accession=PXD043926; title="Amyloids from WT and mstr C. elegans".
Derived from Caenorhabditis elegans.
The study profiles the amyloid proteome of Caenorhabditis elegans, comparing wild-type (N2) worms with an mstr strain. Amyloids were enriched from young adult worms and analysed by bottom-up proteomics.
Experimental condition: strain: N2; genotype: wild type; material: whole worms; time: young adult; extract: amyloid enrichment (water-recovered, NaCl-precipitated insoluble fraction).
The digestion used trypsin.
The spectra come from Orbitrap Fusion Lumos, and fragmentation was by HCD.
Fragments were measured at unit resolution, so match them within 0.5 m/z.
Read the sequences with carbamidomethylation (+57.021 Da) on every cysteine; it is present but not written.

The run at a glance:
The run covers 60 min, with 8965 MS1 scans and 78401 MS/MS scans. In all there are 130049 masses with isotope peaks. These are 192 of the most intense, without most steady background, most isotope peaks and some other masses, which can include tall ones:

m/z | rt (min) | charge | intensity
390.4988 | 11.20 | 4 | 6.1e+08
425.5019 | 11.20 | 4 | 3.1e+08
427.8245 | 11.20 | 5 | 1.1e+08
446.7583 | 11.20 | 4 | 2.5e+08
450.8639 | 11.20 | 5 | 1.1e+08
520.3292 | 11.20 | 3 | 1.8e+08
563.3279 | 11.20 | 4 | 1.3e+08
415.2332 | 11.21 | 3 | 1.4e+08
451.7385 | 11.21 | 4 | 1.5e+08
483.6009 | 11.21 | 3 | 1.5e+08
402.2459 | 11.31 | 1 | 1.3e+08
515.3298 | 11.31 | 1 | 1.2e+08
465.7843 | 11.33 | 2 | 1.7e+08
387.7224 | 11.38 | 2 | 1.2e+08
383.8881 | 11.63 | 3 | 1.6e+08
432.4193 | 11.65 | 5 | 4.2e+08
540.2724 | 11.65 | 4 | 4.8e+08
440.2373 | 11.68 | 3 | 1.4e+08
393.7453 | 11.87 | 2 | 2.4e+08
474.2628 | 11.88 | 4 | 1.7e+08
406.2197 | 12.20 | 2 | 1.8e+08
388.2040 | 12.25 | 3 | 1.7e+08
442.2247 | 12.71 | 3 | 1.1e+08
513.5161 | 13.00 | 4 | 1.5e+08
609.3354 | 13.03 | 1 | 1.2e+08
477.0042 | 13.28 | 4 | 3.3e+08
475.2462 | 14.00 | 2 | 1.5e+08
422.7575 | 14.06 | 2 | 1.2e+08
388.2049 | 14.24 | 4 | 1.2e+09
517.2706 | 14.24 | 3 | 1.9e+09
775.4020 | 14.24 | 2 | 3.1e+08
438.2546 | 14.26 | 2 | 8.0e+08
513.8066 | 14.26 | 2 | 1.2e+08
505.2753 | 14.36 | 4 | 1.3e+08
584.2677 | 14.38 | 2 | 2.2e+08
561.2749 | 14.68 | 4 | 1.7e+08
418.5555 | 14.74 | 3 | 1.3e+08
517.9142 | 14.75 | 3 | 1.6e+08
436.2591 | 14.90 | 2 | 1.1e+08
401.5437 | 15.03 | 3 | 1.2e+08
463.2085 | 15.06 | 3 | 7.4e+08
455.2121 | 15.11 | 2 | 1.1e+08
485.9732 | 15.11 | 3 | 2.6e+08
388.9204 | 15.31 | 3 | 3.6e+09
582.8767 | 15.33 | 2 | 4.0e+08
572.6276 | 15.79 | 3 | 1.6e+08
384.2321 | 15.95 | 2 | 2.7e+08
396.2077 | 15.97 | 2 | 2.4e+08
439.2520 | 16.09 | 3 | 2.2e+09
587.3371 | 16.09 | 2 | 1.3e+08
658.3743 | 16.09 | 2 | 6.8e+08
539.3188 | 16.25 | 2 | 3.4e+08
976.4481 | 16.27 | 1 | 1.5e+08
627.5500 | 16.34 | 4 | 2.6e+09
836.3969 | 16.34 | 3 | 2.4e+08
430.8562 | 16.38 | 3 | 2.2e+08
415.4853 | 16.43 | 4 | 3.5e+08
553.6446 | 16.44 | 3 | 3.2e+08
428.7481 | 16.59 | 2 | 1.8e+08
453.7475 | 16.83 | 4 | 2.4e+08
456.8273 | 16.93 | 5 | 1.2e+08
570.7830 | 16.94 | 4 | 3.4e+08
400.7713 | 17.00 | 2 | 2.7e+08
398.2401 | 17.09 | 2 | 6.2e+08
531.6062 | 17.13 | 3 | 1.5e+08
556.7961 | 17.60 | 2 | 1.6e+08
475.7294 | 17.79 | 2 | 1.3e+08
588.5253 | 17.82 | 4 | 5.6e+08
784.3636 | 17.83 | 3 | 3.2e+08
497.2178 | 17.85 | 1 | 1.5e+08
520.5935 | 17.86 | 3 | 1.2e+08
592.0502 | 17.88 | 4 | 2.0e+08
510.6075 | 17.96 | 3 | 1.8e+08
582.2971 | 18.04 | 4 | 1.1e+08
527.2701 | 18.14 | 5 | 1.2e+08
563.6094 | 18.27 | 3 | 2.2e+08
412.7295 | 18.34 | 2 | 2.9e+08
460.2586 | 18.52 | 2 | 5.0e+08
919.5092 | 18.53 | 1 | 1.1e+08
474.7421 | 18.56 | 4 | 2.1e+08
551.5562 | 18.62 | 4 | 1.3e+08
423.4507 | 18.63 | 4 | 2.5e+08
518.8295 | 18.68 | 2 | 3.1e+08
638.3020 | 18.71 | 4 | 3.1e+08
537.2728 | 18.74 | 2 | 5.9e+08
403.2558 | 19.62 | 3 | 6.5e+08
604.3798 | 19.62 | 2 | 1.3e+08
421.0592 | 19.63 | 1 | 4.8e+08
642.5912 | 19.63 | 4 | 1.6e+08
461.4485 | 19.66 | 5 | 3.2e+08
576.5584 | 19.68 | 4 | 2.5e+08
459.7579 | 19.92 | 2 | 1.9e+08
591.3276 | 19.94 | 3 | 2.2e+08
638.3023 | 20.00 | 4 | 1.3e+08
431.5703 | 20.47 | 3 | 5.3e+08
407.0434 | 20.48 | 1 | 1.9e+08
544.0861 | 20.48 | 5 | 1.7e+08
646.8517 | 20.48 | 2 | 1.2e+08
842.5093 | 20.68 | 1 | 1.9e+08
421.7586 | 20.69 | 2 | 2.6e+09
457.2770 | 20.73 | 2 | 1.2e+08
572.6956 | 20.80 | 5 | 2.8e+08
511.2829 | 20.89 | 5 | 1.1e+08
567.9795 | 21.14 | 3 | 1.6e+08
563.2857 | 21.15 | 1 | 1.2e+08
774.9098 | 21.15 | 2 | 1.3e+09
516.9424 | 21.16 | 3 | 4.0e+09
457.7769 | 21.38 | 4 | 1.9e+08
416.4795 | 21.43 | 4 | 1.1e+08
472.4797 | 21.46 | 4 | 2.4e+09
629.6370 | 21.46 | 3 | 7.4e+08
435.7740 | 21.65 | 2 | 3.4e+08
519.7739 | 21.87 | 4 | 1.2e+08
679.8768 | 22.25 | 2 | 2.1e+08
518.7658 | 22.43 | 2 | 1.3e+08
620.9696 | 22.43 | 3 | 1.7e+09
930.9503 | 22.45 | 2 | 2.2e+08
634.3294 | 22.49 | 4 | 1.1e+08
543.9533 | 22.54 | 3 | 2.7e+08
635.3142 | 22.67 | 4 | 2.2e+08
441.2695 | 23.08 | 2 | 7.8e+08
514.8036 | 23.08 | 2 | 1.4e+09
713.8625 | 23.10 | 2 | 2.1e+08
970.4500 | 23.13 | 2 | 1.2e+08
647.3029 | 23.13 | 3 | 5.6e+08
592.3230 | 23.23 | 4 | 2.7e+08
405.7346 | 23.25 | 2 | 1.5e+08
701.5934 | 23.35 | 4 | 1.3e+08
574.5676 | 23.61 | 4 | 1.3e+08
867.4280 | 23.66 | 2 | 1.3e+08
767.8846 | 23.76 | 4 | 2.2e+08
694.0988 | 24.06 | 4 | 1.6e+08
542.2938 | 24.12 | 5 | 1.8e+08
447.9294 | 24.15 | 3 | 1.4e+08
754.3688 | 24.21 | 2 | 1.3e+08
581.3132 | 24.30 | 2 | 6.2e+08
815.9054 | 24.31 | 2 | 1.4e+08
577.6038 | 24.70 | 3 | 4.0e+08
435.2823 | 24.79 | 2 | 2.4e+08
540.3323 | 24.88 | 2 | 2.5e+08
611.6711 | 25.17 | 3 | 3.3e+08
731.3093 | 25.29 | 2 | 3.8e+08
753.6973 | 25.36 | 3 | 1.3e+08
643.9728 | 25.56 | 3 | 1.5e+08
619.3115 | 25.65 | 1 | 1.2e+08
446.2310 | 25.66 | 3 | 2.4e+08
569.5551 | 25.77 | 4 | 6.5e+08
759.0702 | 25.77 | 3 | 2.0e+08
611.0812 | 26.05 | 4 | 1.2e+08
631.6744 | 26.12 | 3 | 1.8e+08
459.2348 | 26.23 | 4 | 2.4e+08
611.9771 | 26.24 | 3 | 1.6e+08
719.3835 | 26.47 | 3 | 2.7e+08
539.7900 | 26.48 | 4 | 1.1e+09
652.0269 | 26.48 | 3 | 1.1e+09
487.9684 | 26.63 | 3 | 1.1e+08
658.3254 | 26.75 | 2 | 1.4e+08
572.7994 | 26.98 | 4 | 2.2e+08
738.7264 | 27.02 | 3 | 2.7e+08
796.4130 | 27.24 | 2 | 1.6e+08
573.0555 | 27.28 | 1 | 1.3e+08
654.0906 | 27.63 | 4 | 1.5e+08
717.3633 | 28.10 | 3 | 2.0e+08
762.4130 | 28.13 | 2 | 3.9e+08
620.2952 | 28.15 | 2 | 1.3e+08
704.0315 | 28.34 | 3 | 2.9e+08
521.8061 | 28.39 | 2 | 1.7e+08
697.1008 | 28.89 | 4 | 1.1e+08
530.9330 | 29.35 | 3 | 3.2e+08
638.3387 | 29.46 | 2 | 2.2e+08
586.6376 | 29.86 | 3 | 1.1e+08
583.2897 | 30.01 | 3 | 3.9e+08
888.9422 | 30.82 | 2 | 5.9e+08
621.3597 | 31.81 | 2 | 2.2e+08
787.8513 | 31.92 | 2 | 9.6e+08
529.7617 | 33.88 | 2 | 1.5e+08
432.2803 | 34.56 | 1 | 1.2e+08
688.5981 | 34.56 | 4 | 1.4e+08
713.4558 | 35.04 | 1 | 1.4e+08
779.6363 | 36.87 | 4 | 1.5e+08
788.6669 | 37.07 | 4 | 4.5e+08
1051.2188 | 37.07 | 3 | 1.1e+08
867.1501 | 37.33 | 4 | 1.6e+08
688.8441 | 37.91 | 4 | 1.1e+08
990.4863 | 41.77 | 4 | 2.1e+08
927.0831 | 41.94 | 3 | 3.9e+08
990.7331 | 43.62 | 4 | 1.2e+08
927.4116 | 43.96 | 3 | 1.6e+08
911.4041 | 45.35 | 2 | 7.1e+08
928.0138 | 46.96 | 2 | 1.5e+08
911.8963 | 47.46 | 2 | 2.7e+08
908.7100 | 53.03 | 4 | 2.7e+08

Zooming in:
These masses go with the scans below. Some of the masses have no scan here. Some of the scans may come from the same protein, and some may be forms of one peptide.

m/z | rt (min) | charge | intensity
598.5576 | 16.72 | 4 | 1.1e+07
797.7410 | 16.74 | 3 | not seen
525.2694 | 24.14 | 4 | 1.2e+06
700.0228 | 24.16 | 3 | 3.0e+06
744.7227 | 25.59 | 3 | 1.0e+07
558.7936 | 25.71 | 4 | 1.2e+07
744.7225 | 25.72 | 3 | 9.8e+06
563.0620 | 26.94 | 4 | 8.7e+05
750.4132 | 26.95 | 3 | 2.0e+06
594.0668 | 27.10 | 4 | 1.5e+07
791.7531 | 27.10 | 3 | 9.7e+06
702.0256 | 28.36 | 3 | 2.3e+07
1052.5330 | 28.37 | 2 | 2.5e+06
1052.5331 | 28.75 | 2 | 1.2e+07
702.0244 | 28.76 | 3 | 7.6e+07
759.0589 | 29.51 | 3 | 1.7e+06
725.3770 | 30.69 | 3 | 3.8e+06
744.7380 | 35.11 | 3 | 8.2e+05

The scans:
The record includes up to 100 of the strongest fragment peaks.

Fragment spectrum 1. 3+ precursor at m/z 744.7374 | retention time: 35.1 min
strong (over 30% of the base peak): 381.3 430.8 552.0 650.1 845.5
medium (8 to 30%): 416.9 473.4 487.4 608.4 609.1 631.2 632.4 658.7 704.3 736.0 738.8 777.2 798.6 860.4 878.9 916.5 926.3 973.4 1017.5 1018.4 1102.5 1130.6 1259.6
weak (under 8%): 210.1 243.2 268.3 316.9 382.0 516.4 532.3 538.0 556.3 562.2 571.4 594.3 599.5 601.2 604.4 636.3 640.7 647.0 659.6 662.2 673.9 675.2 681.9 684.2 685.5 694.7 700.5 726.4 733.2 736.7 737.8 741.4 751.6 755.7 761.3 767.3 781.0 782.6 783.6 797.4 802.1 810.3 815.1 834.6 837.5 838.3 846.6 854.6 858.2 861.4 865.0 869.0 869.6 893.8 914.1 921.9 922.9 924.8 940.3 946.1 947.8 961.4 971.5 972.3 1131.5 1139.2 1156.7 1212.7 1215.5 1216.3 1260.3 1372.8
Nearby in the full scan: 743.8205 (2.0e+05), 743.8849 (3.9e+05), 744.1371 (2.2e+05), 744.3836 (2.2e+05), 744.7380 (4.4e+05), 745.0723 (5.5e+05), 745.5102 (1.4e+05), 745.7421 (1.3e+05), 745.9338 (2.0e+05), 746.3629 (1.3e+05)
What it could be:
#1 (pyro)-QRVQHEVIELTATIDQLQK: 0.99
Source protein: Paramyosin (unc-15, P10567)
Peak identities:
y4 516.4
y5 +D 631.2
y7 +TI 845.5
y8 +A 916.5
y9 +T 1017.5
y10 +L 1130.6
y11 +E 1259.6
y12 +I 1372.8
y15^2 +HEV 869.6
b2 +(pyro)-QR 268.3
b5 +VQH 632.4
b6 +E 761.3
b6^2 381.3
b7 +V 860.4
b7^2 430.8
b8 +I 973.4
b8^2 487.4
b9 +E 1102.5
b9^2 552.0
b10^2 +L 608.4
b11^2 +T 658.7
y6-18 726.4
b13-18^2 736.0
prec-18^3 738.8
y7+i 846.6
b7+i 861.4
y9+i 1018.4
y10+i 1131.5

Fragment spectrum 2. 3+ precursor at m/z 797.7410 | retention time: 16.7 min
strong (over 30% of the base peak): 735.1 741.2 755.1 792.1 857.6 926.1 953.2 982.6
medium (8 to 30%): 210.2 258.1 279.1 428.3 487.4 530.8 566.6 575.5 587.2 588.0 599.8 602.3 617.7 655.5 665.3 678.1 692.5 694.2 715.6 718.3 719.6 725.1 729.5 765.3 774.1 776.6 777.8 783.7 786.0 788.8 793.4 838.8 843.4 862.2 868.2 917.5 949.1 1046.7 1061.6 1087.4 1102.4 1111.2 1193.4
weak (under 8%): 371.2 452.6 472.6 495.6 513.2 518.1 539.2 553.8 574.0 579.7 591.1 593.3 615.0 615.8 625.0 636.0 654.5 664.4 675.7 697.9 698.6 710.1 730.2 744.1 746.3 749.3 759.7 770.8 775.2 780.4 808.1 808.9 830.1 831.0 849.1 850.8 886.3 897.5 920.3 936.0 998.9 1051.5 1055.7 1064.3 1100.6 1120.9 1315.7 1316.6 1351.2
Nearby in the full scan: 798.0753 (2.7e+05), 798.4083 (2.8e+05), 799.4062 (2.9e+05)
What it could be:
#1 AVEQLHEEQEHSMKIDALRK: 0.99
Source protein: Paramyosin (unc-15, P10567)
Peak identities:
y4 487.4
y5 +D 602.3
y6 +I 715.6
y7 +K 843.4
y9 +SM 1061.6
y10^2 +H 599.8
y11^2 +E 664.4
y13^2 +EQ 793.4
y14^2 +E 857.6
y15^2 +H 926.1
y16^2 +L 982.6
y17^2 +Q 1046.7
y18^2 +E 1111.2
y18^3 741.2
b4 428.3
b14^2 838.8
b16^2 +ID 953.2
y12-18^2 719.6
y11-18^2 or y16^3 655.5
prec-18^3 792.1

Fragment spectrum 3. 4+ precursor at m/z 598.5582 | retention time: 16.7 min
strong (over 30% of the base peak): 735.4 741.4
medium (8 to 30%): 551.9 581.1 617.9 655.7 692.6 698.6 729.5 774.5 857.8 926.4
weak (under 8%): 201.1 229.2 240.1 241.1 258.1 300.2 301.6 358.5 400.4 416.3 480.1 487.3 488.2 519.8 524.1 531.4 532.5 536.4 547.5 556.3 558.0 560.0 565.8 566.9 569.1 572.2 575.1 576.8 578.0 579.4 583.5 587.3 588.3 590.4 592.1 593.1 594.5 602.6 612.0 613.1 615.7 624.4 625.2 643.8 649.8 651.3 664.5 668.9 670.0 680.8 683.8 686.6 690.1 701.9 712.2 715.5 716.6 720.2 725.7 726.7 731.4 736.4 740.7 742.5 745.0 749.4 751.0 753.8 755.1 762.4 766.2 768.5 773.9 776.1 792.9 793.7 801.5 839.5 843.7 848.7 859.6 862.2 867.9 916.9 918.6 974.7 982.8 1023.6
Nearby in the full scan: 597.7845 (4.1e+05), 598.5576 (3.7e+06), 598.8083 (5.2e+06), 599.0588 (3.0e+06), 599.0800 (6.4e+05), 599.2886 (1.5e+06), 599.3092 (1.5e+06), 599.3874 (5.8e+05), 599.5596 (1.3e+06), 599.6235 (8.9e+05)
Same neutral mass as scan 2, at another charge and at about the same time. Shared peaks include that scan's y5, y6, y7, y11^2, y13^2, y14^2, y15^2 and y18^3.
What it could be:
#1 AVEQLHEEQEHSMKIDALRK: 0.99
Source protein: Paramyosin (unc-15, P10567)
Peak identities:
y4 487.3
y5 +D 602.6
y6 +I 715.5
y7 +K 843.7
y8 +M 974.7
y11^2 +EHS 664.5
y13^2 +EQ 792.9
y14^2 +E 857.8
y15^2 +H 926.4
y15^3 617.9
y18^3 +EQL 741.4
y18-18^3 735.4
y16^3 or y11-18^2 655.7
y19^3 or b13^2 774.5
y4+i 488.2
y6+i 716.6

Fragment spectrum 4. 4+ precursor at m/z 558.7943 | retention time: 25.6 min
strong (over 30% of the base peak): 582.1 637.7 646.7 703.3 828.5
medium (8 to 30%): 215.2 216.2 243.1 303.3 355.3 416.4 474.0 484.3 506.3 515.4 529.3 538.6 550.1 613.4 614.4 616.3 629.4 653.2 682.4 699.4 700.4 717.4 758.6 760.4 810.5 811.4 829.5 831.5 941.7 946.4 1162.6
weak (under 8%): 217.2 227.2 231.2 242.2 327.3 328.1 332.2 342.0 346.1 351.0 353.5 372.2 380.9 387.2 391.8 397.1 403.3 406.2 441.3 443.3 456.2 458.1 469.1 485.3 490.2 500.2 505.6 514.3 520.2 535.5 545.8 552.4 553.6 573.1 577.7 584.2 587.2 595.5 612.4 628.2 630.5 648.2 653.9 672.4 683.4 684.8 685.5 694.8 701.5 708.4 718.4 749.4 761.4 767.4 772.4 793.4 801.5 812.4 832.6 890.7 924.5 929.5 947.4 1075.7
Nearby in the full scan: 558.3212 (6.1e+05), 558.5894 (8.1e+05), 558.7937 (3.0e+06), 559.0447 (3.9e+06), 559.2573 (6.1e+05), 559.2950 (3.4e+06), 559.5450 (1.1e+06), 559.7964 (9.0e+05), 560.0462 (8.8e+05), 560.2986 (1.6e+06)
What it could be:
#1 KLLEESQLESEDAMNVLRK: 0.99
Source protein: Paramyosin (unc-15, P10567)
Peak identities:
y2 +RK 303.3
y4 +VL 515.4
y5 +N 629.4
y6 +M 760.4
y7 +A 831.5
y8 +D 946.4
y8^2 474.0
y9 +E 1075.7
y9^2 538.6
y10 +S 1162.6
y10^2 582.1
y11^2 +E 646.7
y12^2 +L 703.3
b2 +KL 242.2
b3 +L 355.3
b4 +E 484.3
b5 +E 613.4
b6 +S 700.4
b7 +Q 828.5
b8 +L 941.7
y5-17 612.4
y8-17 929.5
y9-18^2 529.3
b6-18 682.4
b7-17 811.4
b8-17 924.5
y3 or y7^2 416.4
y14^2 or b7-18 810.5
b5+i 614.4
y5+i 630.5
y6+i 761.4
b7-17+i 812.4
b7+i 829.5
y7+i 832.6
y8+i 947.4

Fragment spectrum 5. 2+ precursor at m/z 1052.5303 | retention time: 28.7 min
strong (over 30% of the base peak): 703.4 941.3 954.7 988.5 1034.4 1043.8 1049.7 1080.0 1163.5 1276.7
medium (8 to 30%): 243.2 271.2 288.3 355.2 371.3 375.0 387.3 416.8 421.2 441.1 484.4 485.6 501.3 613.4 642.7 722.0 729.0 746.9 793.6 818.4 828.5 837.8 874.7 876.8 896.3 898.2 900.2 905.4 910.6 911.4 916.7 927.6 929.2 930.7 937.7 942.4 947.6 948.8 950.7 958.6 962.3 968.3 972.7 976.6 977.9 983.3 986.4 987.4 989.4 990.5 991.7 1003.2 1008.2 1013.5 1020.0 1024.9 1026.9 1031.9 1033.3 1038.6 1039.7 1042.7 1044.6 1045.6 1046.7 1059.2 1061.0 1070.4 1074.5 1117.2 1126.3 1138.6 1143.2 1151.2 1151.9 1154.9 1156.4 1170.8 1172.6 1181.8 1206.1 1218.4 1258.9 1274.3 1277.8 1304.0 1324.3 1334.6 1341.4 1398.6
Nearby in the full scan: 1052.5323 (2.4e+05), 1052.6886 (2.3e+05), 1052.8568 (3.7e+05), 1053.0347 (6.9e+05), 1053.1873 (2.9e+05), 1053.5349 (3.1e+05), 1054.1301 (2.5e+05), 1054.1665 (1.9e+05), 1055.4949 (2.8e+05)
Relative to scan 4, the neutral mass is about 128.10 Da lighter. The peaks in common include scan 4's b3, b4, b5, b7 and b8. Shifted by that mass: that scan's y4 to 387.3 (y3 here), y5 to 501.3 (y4 here), y7 to 703.4 (y6 here), y8 to 818.4 (y7 here), y9 to 947.6 (y8 here).
What it could be:
#1 KLLEESQLESEDAMNVLR: 0.99
Source protein: Paramyosin (unc-15, P10567)
Peak identities:
y2 +LR 288.3
y3 +V 387.3
y4 +N 501.3
y6 +AM 703.4
y7 +D 818.4
y8 +E 947.6
y9 +S 1034.4
y10 +E 1163.5
y11 +L 1276.7
y17^2 988.5
b3 +KLL 355.2
b4 +E 484.4
b5 +E 613.4
b7 +SQ 828.5
b8 +L 941.3
y2-17 271.2
prec-18^2 1043.8
b8+i 942.4
y11+i 1277.8

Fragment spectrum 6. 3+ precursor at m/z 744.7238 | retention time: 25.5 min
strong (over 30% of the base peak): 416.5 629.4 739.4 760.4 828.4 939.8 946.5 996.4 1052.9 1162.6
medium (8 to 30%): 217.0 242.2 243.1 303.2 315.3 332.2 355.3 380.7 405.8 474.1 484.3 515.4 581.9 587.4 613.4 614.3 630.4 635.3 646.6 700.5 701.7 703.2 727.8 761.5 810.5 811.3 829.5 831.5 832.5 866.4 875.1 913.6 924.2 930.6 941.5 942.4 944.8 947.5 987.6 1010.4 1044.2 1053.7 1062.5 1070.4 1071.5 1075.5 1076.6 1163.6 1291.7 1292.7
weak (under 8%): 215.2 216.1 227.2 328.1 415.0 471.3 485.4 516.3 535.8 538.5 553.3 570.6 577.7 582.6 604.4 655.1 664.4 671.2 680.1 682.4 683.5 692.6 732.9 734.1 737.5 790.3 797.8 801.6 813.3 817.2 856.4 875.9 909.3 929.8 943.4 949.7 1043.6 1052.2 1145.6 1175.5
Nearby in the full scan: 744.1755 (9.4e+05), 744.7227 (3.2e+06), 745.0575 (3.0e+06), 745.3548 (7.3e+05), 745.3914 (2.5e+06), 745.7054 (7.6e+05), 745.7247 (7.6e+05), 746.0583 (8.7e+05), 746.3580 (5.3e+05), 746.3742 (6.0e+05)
Same neutral mass as scan 4, in a different charge state and at about the same time. The peaks in common include scan 4's y6, y7, y8, y9, y9^2, y10, y10^2 and y11^2.
What it could be:
#1 KLLEESQLESEDAMNVLRK: 0.99
Source protein: Paramyosin (unc-15, P10567)
Peak identities:
y2 +RK 303.2
y4 +VL 515.4
y5 +N 629.4
y5^2 315.3
y6 +M 760.4
y6^2 380.7
y7 +A 831.5
y8 +D 946.5
y9 +E 1075.5
y9^2 538.5
y10 +S 1162.6
y10^2 581.9
y11 +E 1291.7
y11^2 646.6
y15^2 875.1
y16^2 +E 939.8
y17^2 +L 996.4
y18^2 +L 1052.9
b2 +KL 242.2
b3 +L 355.3
b4 +E 484.3
b5 +E 613.4
b6 +S 700.5
b7 +Q 828.4
b8 +L 941.5
b8^2 471.3
b9 +E 1070.4
b9^2 535.8
y10-17 1145.6
y16-18^2 930.6
b6-18 682.4
a8 913.6
y3 or y7^2 416.5
y14^2 or b7-18 810.5
y5+i 630.4
y6+i 761.5
b7+i 829.5
b8+i 942.4
y8+i 947.5
y10+i 1163.6

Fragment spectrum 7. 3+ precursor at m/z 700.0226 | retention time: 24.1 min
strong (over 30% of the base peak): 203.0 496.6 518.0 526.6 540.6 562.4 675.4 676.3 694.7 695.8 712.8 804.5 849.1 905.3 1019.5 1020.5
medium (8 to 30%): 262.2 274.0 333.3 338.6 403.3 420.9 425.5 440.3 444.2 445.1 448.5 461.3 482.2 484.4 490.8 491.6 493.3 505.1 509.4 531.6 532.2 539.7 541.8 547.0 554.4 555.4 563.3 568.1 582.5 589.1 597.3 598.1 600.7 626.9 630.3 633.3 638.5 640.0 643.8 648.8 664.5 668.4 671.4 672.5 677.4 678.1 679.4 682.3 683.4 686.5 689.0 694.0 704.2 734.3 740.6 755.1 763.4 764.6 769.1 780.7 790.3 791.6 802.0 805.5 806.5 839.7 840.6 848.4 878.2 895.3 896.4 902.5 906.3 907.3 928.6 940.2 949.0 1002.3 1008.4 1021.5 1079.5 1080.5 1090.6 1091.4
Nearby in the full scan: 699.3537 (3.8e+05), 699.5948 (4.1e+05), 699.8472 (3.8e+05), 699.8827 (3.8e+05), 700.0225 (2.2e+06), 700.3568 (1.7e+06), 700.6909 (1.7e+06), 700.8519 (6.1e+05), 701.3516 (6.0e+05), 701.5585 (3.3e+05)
What it could be:
#1 SDAEHKLNLANTEITQWK: 0.99
Source protein: Paramyosin (unc-15, P10567)
Peak identities:
y2 +WK 333.3
y3 +Q 461.3
y4 +T 562.4
y5 +I 675.4
y6 +E 804.5
y7 +T 905.3
y8 +N 1019.5
y9 +A 1090.6
y14^2 848.4
b2 +SD 203.0
b3 +A 274.0
b6 +EHK 668.4
b9 +LNL 1008.4
b10 +A 1079.5
b10^2 540.6
b11^2 +N 597.3
b13^2 +TE 712.8
b14^2 +I 769.1
b7-18 763.4
y4+i 563.3
y6+i 805.5
y7+i 906.3
y8+i 1020.5
y9+i 1091.4

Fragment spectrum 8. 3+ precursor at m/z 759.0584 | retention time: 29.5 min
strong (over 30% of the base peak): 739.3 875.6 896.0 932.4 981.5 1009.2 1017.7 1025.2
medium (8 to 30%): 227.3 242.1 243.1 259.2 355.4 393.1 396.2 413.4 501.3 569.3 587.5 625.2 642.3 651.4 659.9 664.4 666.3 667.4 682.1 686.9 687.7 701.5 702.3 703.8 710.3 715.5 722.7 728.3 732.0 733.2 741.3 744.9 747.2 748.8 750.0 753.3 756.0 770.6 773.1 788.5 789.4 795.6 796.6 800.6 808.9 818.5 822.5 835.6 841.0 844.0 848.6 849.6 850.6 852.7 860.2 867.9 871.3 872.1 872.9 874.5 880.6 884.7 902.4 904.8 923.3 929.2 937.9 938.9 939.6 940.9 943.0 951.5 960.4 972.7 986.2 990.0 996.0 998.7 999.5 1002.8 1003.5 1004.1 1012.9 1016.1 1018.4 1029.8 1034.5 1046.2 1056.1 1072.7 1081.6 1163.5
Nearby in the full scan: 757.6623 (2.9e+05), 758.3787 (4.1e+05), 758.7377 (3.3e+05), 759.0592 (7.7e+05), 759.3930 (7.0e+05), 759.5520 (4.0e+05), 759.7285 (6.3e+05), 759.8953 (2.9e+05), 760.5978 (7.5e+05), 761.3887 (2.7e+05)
What it could be:
#1 LLEESQLESEDAMNVLRK(carb)K: 0.75
#2 something else: 0.25
Source protein: Paramyosin (unc-15, P10567), if the peptide is right
Peak identities:
y4 587.5
y6 +NV 800.6
y8 +AM 1002.8
y11^2 +SED 667.4
y12^2 +E 732.0
y13^2 +L 788.5
y14^2 +Q 852.7
y15^2 +S 896.0
y16^2 +E 960.4
y17^2 +E 1025.2
y18^2 +L 1081.6
b2 +LL 227.3
prec-18^3 753.3

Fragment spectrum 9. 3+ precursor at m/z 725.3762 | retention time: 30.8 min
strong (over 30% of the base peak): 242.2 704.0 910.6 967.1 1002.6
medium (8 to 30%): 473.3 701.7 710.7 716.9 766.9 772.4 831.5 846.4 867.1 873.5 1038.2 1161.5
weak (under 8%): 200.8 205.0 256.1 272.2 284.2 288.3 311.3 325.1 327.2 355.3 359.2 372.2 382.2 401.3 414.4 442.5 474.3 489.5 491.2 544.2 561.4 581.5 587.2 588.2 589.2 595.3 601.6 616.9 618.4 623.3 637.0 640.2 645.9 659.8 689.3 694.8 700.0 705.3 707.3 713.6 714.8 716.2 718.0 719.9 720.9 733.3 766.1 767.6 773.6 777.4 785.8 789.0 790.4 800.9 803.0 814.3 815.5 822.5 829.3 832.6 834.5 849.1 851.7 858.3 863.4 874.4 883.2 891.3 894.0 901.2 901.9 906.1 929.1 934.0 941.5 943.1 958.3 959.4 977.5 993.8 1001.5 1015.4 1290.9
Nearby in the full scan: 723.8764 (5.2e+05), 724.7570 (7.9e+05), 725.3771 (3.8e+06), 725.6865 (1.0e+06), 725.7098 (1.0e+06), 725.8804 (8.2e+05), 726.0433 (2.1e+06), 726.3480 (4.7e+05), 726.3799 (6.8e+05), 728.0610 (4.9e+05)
What it could be:
#1 VAALSAELEECKTALDNAIR: 0.99
Source protein: Paramyosin (unc-15, P10567)
Peak identities:
y2 +IR 288.3
y3 +A 359.2
y4 +N 473.3
y7 +ALD 772.4
y8 +T 873.5
y9 +K 1001.5
y10 +C 1161.5
y11^2 +E 645.9
y12^2 +E 710.7
y13^2 +L 766.9
y14^2 +E 831.5
y15^2 +A 867.1
y16^2 +S 910.6
y17^2 +L 967.1
y18^2 +A 1002.6
y19^2 +A 1038.2
b3 +VAA 242.2
b4 +L 355.3
y4+i 474.3
y7+i 773.6
y8+i 874.4

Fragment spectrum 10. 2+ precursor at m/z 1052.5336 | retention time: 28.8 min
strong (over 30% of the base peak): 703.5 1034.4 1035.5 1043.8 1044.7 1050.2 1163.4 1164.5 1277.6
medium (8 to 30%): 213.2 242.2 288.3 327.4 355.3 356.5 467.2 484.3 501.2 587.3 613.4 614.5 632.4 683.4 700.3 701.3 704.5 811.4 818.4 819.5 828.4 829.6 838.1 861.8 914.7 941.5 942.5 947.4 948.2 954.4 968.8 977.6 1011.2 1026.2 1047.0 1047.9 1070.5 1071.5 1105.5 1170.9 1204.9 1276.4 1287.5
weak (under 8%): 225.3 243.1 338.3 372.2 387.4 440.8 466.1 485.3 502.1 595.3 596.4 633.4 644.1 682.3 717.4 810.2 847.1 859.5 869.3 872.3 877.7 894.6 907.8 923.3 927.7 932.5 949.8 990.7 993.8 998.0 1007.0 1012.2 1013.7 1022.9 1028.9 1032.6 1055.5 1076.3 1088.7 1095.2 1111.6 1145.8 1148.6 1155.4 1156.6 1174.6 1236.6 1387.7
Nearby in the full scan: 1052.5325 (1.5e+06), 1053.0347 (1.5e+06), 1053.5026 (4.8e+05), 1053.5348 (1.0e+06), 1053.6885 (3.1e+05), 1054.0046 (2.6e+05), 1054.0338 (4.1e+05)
The same precursor as scan 5 and at about the same time. Recurring here: scan 5's y2, y3, y4, y6, y7, y8, y9 and y10.
What it could be:
#1 KLLEESQLESEDAMNVLR: 0.99
Source protein: Paramyosin (unc-15, P10567)
Peak identities:
y2 +LR 288.3
y3 +V 387.4
y4 +N 501.2
y5 +M 632.4
y6 +A 703.5
y7 +D 818.4
y8 +E 947.4
y9 +S 1034.4
y10 +E 1163.4
b2 +KL 242.2
b3 +L 355.3
b4 +E 484.3
b5 +E 613.4
b6 +S 700.3
b7 +Q 828.4
b8 +L 941.5
b9 +E 1070.5
y12-17 1387.7
b2-17 225.3
b3-17 338.3
b4-17 467.2
b5-18 595.3
b6-18 682.3
b6-17 683.4
b7-17 811.4
prec-18^2 1043.8
b4+i 485.3
y4+i 502.1
b5+i 614.5
y5+i 633.4
y6+i 704.5
y7+i 819.5
b7+i 829.6
b8+i 942.5

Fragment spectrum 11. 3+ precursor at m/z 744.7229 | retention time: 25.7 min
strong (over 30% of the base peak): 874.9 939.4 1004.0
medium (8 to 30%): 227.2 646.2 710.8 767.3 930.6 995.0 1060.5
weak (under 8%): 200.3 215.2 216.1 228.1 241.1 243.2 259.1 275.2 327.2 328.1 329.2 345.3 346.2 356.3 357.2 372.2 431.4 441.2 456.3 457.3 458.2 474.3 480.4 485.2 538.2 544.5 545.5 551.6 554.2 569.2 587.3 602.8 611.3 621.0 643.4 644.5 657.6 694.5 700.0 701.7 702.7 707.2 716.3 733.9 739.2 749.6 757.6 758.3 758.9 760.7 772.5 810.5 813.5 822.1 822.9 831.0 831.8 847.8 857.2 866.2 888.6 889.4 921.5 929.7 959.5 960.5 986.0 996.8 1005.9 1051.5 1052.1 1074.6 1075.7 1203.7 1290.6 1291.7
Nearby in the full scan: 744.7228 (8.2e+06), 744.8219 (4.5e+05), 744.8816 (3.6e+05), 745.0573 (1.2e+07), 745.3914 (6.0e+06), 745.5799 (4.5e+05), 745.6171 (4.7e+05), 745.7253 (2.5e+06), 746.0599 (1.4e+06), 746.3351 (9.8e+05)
What it could be:
#1 LLEESQLESEDAMNVLRKK: 0.99
Source protein: Paramyosin (unc-15, P10567)
Peak identities:
y2 +KK 275.2
y3 +R 431.4
y4 +L 544.5
y6 +NV 757.6
y7 +M 888.6
y8 +A 959.5
y9 +D 1074.6
y11 +SE 1290.6
y11^2 646.2
y12^2 +E 710.8
y13^2 +L 767.3
y14^2 +Q 831.0
y15^2 +S 874.9
y16^2 +E 939.4
y18^2 +LE 1060.5
b2 +LL 227.2
b3 +E 356.3
a3 328.1
b3+i 357.2
y4+i 545.5
y7+i 889.4
y8+i 960.5
y9+i 1075.7
y11+i 1291.7

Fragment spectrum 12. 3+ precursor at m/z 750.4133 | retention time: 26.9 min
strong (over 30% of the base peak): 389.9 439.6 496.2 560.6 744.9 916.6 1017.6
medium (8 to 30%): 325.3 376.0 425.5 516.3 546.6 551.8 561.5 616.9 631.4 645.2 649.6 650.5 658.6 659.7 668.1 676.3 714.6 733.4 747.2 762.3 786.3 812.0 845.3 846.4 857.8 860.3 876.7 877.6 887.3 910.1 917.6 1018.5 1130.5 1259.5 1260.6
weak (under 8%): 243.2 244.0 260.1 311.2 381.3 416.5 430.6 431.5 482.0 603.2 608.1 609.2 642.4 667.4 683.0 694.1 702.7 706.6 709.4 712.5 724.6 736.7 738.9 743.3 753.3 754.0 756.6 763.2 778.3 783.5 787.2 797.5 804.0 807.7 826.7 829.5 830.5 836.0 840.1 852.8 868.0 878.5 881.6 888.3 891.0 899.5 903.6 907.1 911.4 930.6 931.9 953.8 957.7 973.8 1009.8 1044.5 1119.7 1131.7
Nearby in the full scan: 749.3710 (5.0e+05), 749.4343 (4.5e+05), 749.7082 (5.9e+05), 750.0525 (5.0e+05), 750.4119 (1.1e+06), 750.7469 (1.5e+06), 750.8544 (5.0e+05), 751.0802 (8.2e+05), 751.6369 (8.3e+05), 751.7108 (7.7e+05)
Compared with scan 1, this peptide measures about 17.03 Da heavier. Shared peaks include scan 1's y4, y5, y7, y8 and y9. Moved by the same mass, divided by the ion's charge: scan 1's b5 to 649.6, b6 to 778.3, b6^2 to 389.9, b7 to 877.6, b7^2 to 439.6.
What it could be:
#1 QRVQHEVIELTATIDQLQK: 0.99
Source protein: Paramyosin (unc-15, P10567)
Peak identities:
y4 516.3
y5 +D 631.4
y7 +TI 845.3
y8 +A 916.6
y9 +T 1017.6
y13^2 736.7
b5 649.6
b5^2 325.3
b6 +E 778.3
b6^2 389.9
b7 +V 877.6
b7^2 439.6
b8^2 +I 496.2
b9 +E 1119.7
b9^2 560.6
b10^2 +L 616.9
b11-18^2 658.6
y7+i 846.4
b7+i 878.5
y8+i 917.6
y9+i 1018.5

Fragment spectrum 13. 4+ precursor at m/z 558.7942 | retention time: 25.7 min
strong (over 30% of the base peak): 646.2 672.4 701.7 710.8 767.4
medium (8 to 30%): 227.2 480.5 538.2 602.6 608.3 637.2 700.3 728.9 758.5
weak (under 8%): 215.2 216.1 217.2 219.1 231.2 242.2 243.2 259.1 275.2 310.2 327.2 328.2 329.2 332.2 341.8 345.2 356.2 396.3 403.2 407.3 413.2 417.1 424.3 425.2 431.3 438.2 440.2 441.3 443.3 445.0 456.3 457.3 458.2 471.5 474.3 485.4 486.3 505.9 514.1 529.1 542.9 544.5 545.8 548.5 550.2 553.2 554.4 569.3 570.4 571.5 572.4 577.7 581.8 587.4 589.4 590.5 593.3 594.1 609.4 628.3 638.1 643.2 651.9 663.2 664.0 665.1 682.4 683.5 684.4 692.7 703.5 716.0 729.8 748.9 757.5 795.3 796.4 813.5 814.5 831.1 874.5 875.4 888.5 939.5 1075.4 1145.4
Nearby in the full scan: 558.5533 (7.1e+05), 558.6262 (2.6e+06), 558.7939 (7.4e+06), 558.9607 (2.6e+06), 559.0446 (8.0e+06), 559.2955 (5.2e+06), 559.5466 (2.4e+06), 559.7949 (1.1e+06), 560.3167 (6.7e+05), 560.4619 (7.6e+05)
Same neutral mass as scan 11, at another charge and at about the same time. Recurring here: that scan's y2, y4, y6, y11^2, y12^2, y13^2, y14^2 and y15^2.
What it could be:
#1 LLEESQLESEDAMNVLRKK: 0.99
Source protein: Paramyosin (unc-15, P10567)
Peak identities:
y2 +KK 275.2
y4 +LR 544.5
y6 +NV 757.5
y8^2 +AM 480.5
y9^2 +D 538.2
y10^2 +E 602.6
y11^2 +S 646.2
y12^2 +E 710.8
y13^2 +L 767.4
y14^2 +Q 831.1
y15^2 +S 874.5
b2 +LL 227.2
b3 +E 356.2
b4 +E 485.4
b5 +S 572.4
b6 +Q 700.3
b7 +L 813.5
b6-18 682.4
b11^2 or y11-18^2 637.2
a6 or b12^2 672.4
b4+i 486.3
b7+i 814.5

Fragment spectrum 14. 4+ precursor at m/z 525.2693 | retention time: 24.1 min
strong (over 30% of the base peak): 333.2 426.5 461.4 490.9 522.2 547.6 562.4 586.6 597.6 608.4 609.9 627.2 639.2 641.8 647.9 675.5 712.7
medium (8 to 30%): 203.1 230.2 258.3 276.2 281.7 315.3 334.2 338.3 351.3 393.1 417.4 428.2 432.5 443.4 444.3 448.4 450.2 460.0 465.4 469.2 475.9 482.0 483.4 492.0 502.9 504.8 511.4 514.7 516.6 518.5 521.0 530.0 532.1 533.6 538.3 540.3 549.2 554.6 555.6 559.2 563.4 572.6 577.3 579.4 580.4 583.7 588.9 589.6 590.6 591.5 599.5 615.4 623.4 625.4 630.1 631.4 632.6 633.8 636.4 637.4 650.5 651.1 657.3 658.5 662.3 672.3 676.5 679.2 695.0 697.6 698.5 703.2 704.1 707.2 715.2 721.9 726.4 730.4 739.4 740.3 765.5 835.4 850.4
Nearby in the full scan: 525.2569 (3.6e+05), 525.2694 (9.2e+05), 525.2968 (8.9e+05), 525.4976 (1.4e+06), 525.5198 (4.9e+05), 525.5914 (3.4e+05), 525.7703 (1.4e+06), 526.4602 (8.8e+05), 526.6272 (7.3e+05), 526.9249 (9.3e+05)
The same neutral mass as scan 7, at another charge and at about the same time. The peaks in common include that scan's b2, b11^2, b13^2, y2, y3, y4 and y5.
What it could be:
#1 SDAEHKLNLANTEITQWK: 0.99
Source protein: Paramyosin (unc-15, P10567)
Peak identities:
y2 +WK 333.2
y3 +Q 461.4
y4 +T 562.4
y5 +I 675.5
b2 +SD 203.1
b11^2 597.6
b12^2 +T 647.9
b13^2 +E 712.7
b5 or b10^2 540.3
y4+i 563.4
y5+i 676.5

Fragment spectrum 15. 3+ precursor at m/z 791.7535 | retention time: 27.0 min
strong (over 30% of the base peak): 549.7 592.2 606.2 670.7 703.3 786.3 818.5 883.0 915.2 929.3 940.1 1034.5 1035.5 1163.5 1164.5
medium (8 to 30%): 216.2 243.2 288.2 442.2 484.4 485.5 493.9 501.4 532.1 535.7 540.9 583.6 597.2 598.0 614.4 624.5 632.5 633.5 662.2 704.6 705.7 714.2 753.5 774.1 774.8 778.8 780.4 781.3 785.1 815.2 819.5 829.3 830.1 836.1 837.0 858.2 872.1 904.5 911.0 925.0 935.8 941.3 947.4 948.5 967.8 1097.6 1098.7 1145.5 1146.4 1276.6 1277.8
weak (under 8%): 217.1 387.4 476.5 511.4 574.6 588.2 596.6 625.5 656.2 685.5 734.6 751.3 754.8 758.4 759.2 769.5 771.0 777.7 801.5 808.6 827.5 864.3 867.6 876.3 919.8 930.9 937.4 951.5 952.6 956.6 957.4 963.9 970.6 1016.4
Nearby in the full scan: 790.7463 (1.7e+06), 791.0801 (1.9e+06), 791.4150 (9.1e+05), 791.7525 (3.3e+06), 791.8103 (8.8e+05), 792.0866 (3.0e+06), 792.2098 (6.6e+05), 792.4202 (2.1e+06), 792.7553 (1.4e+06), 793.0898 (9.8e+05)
Compared with scan 10, this peptide measures about 269.19 Da heavier. Recurring here: scan 10's y2, y4, y5, y6, y7, y8, y9 and y10. Moved by the same mass: scan 10's b2 to 511.4 (b4 here), b3 to 624.5 (b5 here), b4 to 753.5 (b6 here), b7 to 1097.6 (b9 here).
What it could be:
#1 LRKLLEESQLESEDAMNVLR: 0.99
Source protein: Paramyosin (unc-15, P10567)
Peak identities:
y2 +LR 288.2
y4 +NV 501.4
y5 +M 632.5
y6 +A 703.3
y7 +D 818.5
y8 +E 947.4
y9 +S 1034.5
y10 +E 1163.5
y11 +L 1276.6
b4 511.4
b5 +L 624.5
b6 +E 753.5
b9 +ESQ 1097.6
b9^2 549.7
b10^2 +L 606.2
b11^2 +E 670.7
b12^2 +S 714.2
b13^2 +E 778.8
b14^2 +D 836.1
y7-17 801.5
y9-18 1016.4
y10-18 1145.5
b8-18 951.5
b13-18^2 769.5
y5+i 633.5
y7+i 819.5
y8+i 948.5
y9+i 1035.5
y10+i 1164.5
y11+i 1277.8

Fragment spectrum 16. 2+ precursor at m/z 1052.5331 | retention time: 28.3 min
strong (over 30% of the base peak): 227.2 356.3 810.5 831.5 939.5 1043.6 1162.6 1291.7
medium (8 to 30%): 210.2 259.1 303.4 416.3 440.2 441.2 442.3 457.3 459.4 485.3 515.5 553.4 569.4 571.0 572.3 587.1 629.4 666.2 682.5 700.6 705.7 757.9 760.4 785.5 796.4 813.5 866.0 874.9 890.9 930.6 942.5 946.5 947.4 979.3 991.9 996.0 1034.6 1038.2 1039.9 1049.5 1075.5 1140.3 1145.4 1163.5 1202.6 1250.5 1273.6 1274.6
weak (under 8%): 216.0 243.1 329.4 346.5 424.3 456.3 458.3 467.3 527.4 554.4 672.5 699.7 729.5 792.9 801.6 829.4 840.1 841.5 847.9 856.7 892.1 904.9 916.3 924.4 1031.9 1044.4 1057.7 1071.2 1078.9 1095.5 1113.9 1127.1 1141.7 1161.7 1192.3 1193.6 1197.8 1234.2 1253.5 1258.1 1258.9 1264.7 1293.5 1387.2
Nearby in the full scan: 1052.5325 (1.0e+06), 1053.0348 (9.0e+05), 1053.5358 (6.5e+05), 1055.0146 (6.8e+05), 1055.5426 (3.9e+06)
Against scan 11, this peptide measures about 128.10 Da lighter. Shared peaks include scan 11's b2 and b3. Shifted by that mass: that scan's y3 to 303.4 (y2 here), y4 to 416.3 (y3 here), y6 to 629.4 (y5 here), y7 to 760.4 (y6 here), y8 to 831.5 (y7 here).
What it could be:
#1 LLEESQLESEDAMNVLRK: 0.99
Source protein: Paramyosin (unc-15, P10567)
Peak identities:
y2 +RK 303.4
y3 +L 416.3
y4 +V 515.5
y5 +N 629.4
y6 +M 760.4
y7 +A 831.5
y8 +D 946.5
y9 +E 1075.5
y10 +S 1162.6
y11 +E 1291.7
y14^2 +SQL 810.5
y15^2 +E 874.9
y16^2 +E 939.5
y17^2 +L 996.0
b2 +LL 227.2
b3 +E 356.3
b4 +E 485.3
b5 +S 572.3
b7 +QL 813.5
b8 +E 942.5
b11 +SED 1273.6
y9-18 1057.7
b4-18 467.3
b7-17 796.4
b8-18 924.4
a4 457.3
a7 785.5
prec-18^2 1043.6
y8+i 947.4
y10+i 1163.5
b11+i 1274.6

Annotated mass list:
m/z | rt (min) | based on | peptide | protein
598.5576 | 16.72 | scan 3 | AVEQLHEEQEHSMKIDALRK | unc-15
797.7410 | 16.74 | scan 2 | AVEQLHEEQEHSMKIDALRK | unc-15
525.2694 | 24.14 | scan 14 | SDAEHKLNLANTEITQWK | unc-15
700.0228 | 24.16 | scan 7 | SDAEHKLNLANTEITQWK | unc-15
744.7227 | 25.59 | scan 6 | KLLEESQLESEDAMNVLRK | unc-15
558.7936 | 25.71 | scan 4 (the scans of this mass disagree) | KLLEESQLESEDAMNVLRK | unc-15
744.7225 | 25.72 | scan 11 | LLEESQLESEDAMNVLRKK | unc-15
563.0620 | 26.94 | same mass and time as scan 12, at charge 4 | QRVQHEVIELTATIDQLQK | unc-15
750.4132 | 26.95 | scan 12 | QRVQHEVIELTATIDQLQK | unc-15
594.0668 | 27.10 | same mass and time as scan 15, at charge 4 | LRKLLEESQLESEDAMNVLR | unc-15
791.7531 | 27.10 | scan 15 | LRKLLEESQLESEDAMNVLR | unc-15
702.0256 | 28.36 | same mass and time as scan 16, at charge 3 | LLEESQLESEDAMNVLRK | unc-15
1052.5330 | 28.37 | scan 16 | LLEESQLESEDAMNVLRK | unc-15
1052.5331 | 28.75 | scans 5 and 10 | KLLEESQLESEDAMNVLR | unc-15
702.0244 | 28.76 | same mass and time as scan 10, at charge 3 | KLLEESQLESEDAMNVLR | unc-15
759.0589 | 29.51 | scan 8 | LLEESQLESEDAMNVLRK(carb)K (uncertain) | unc-15, if the peptide is right
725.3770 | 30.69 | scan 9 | VAALSAELEECKTALDNAIR | unc-15
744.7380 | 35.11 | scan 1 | (pyro)-QRVQHEVIELTATIDQLQK | unc-15

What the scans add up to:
- Scans 1, 2, 3, 4, 5, 6, 7, 9, 10, 11, 12, 13, 14, 15 and 16: 9 peptides of Paramyosin (unc-15, P10567). These scans cover residues 101-122, 149-167, 282-299, 606-625 and 693-712 of its 872 residues. Scan 8 may belong here too.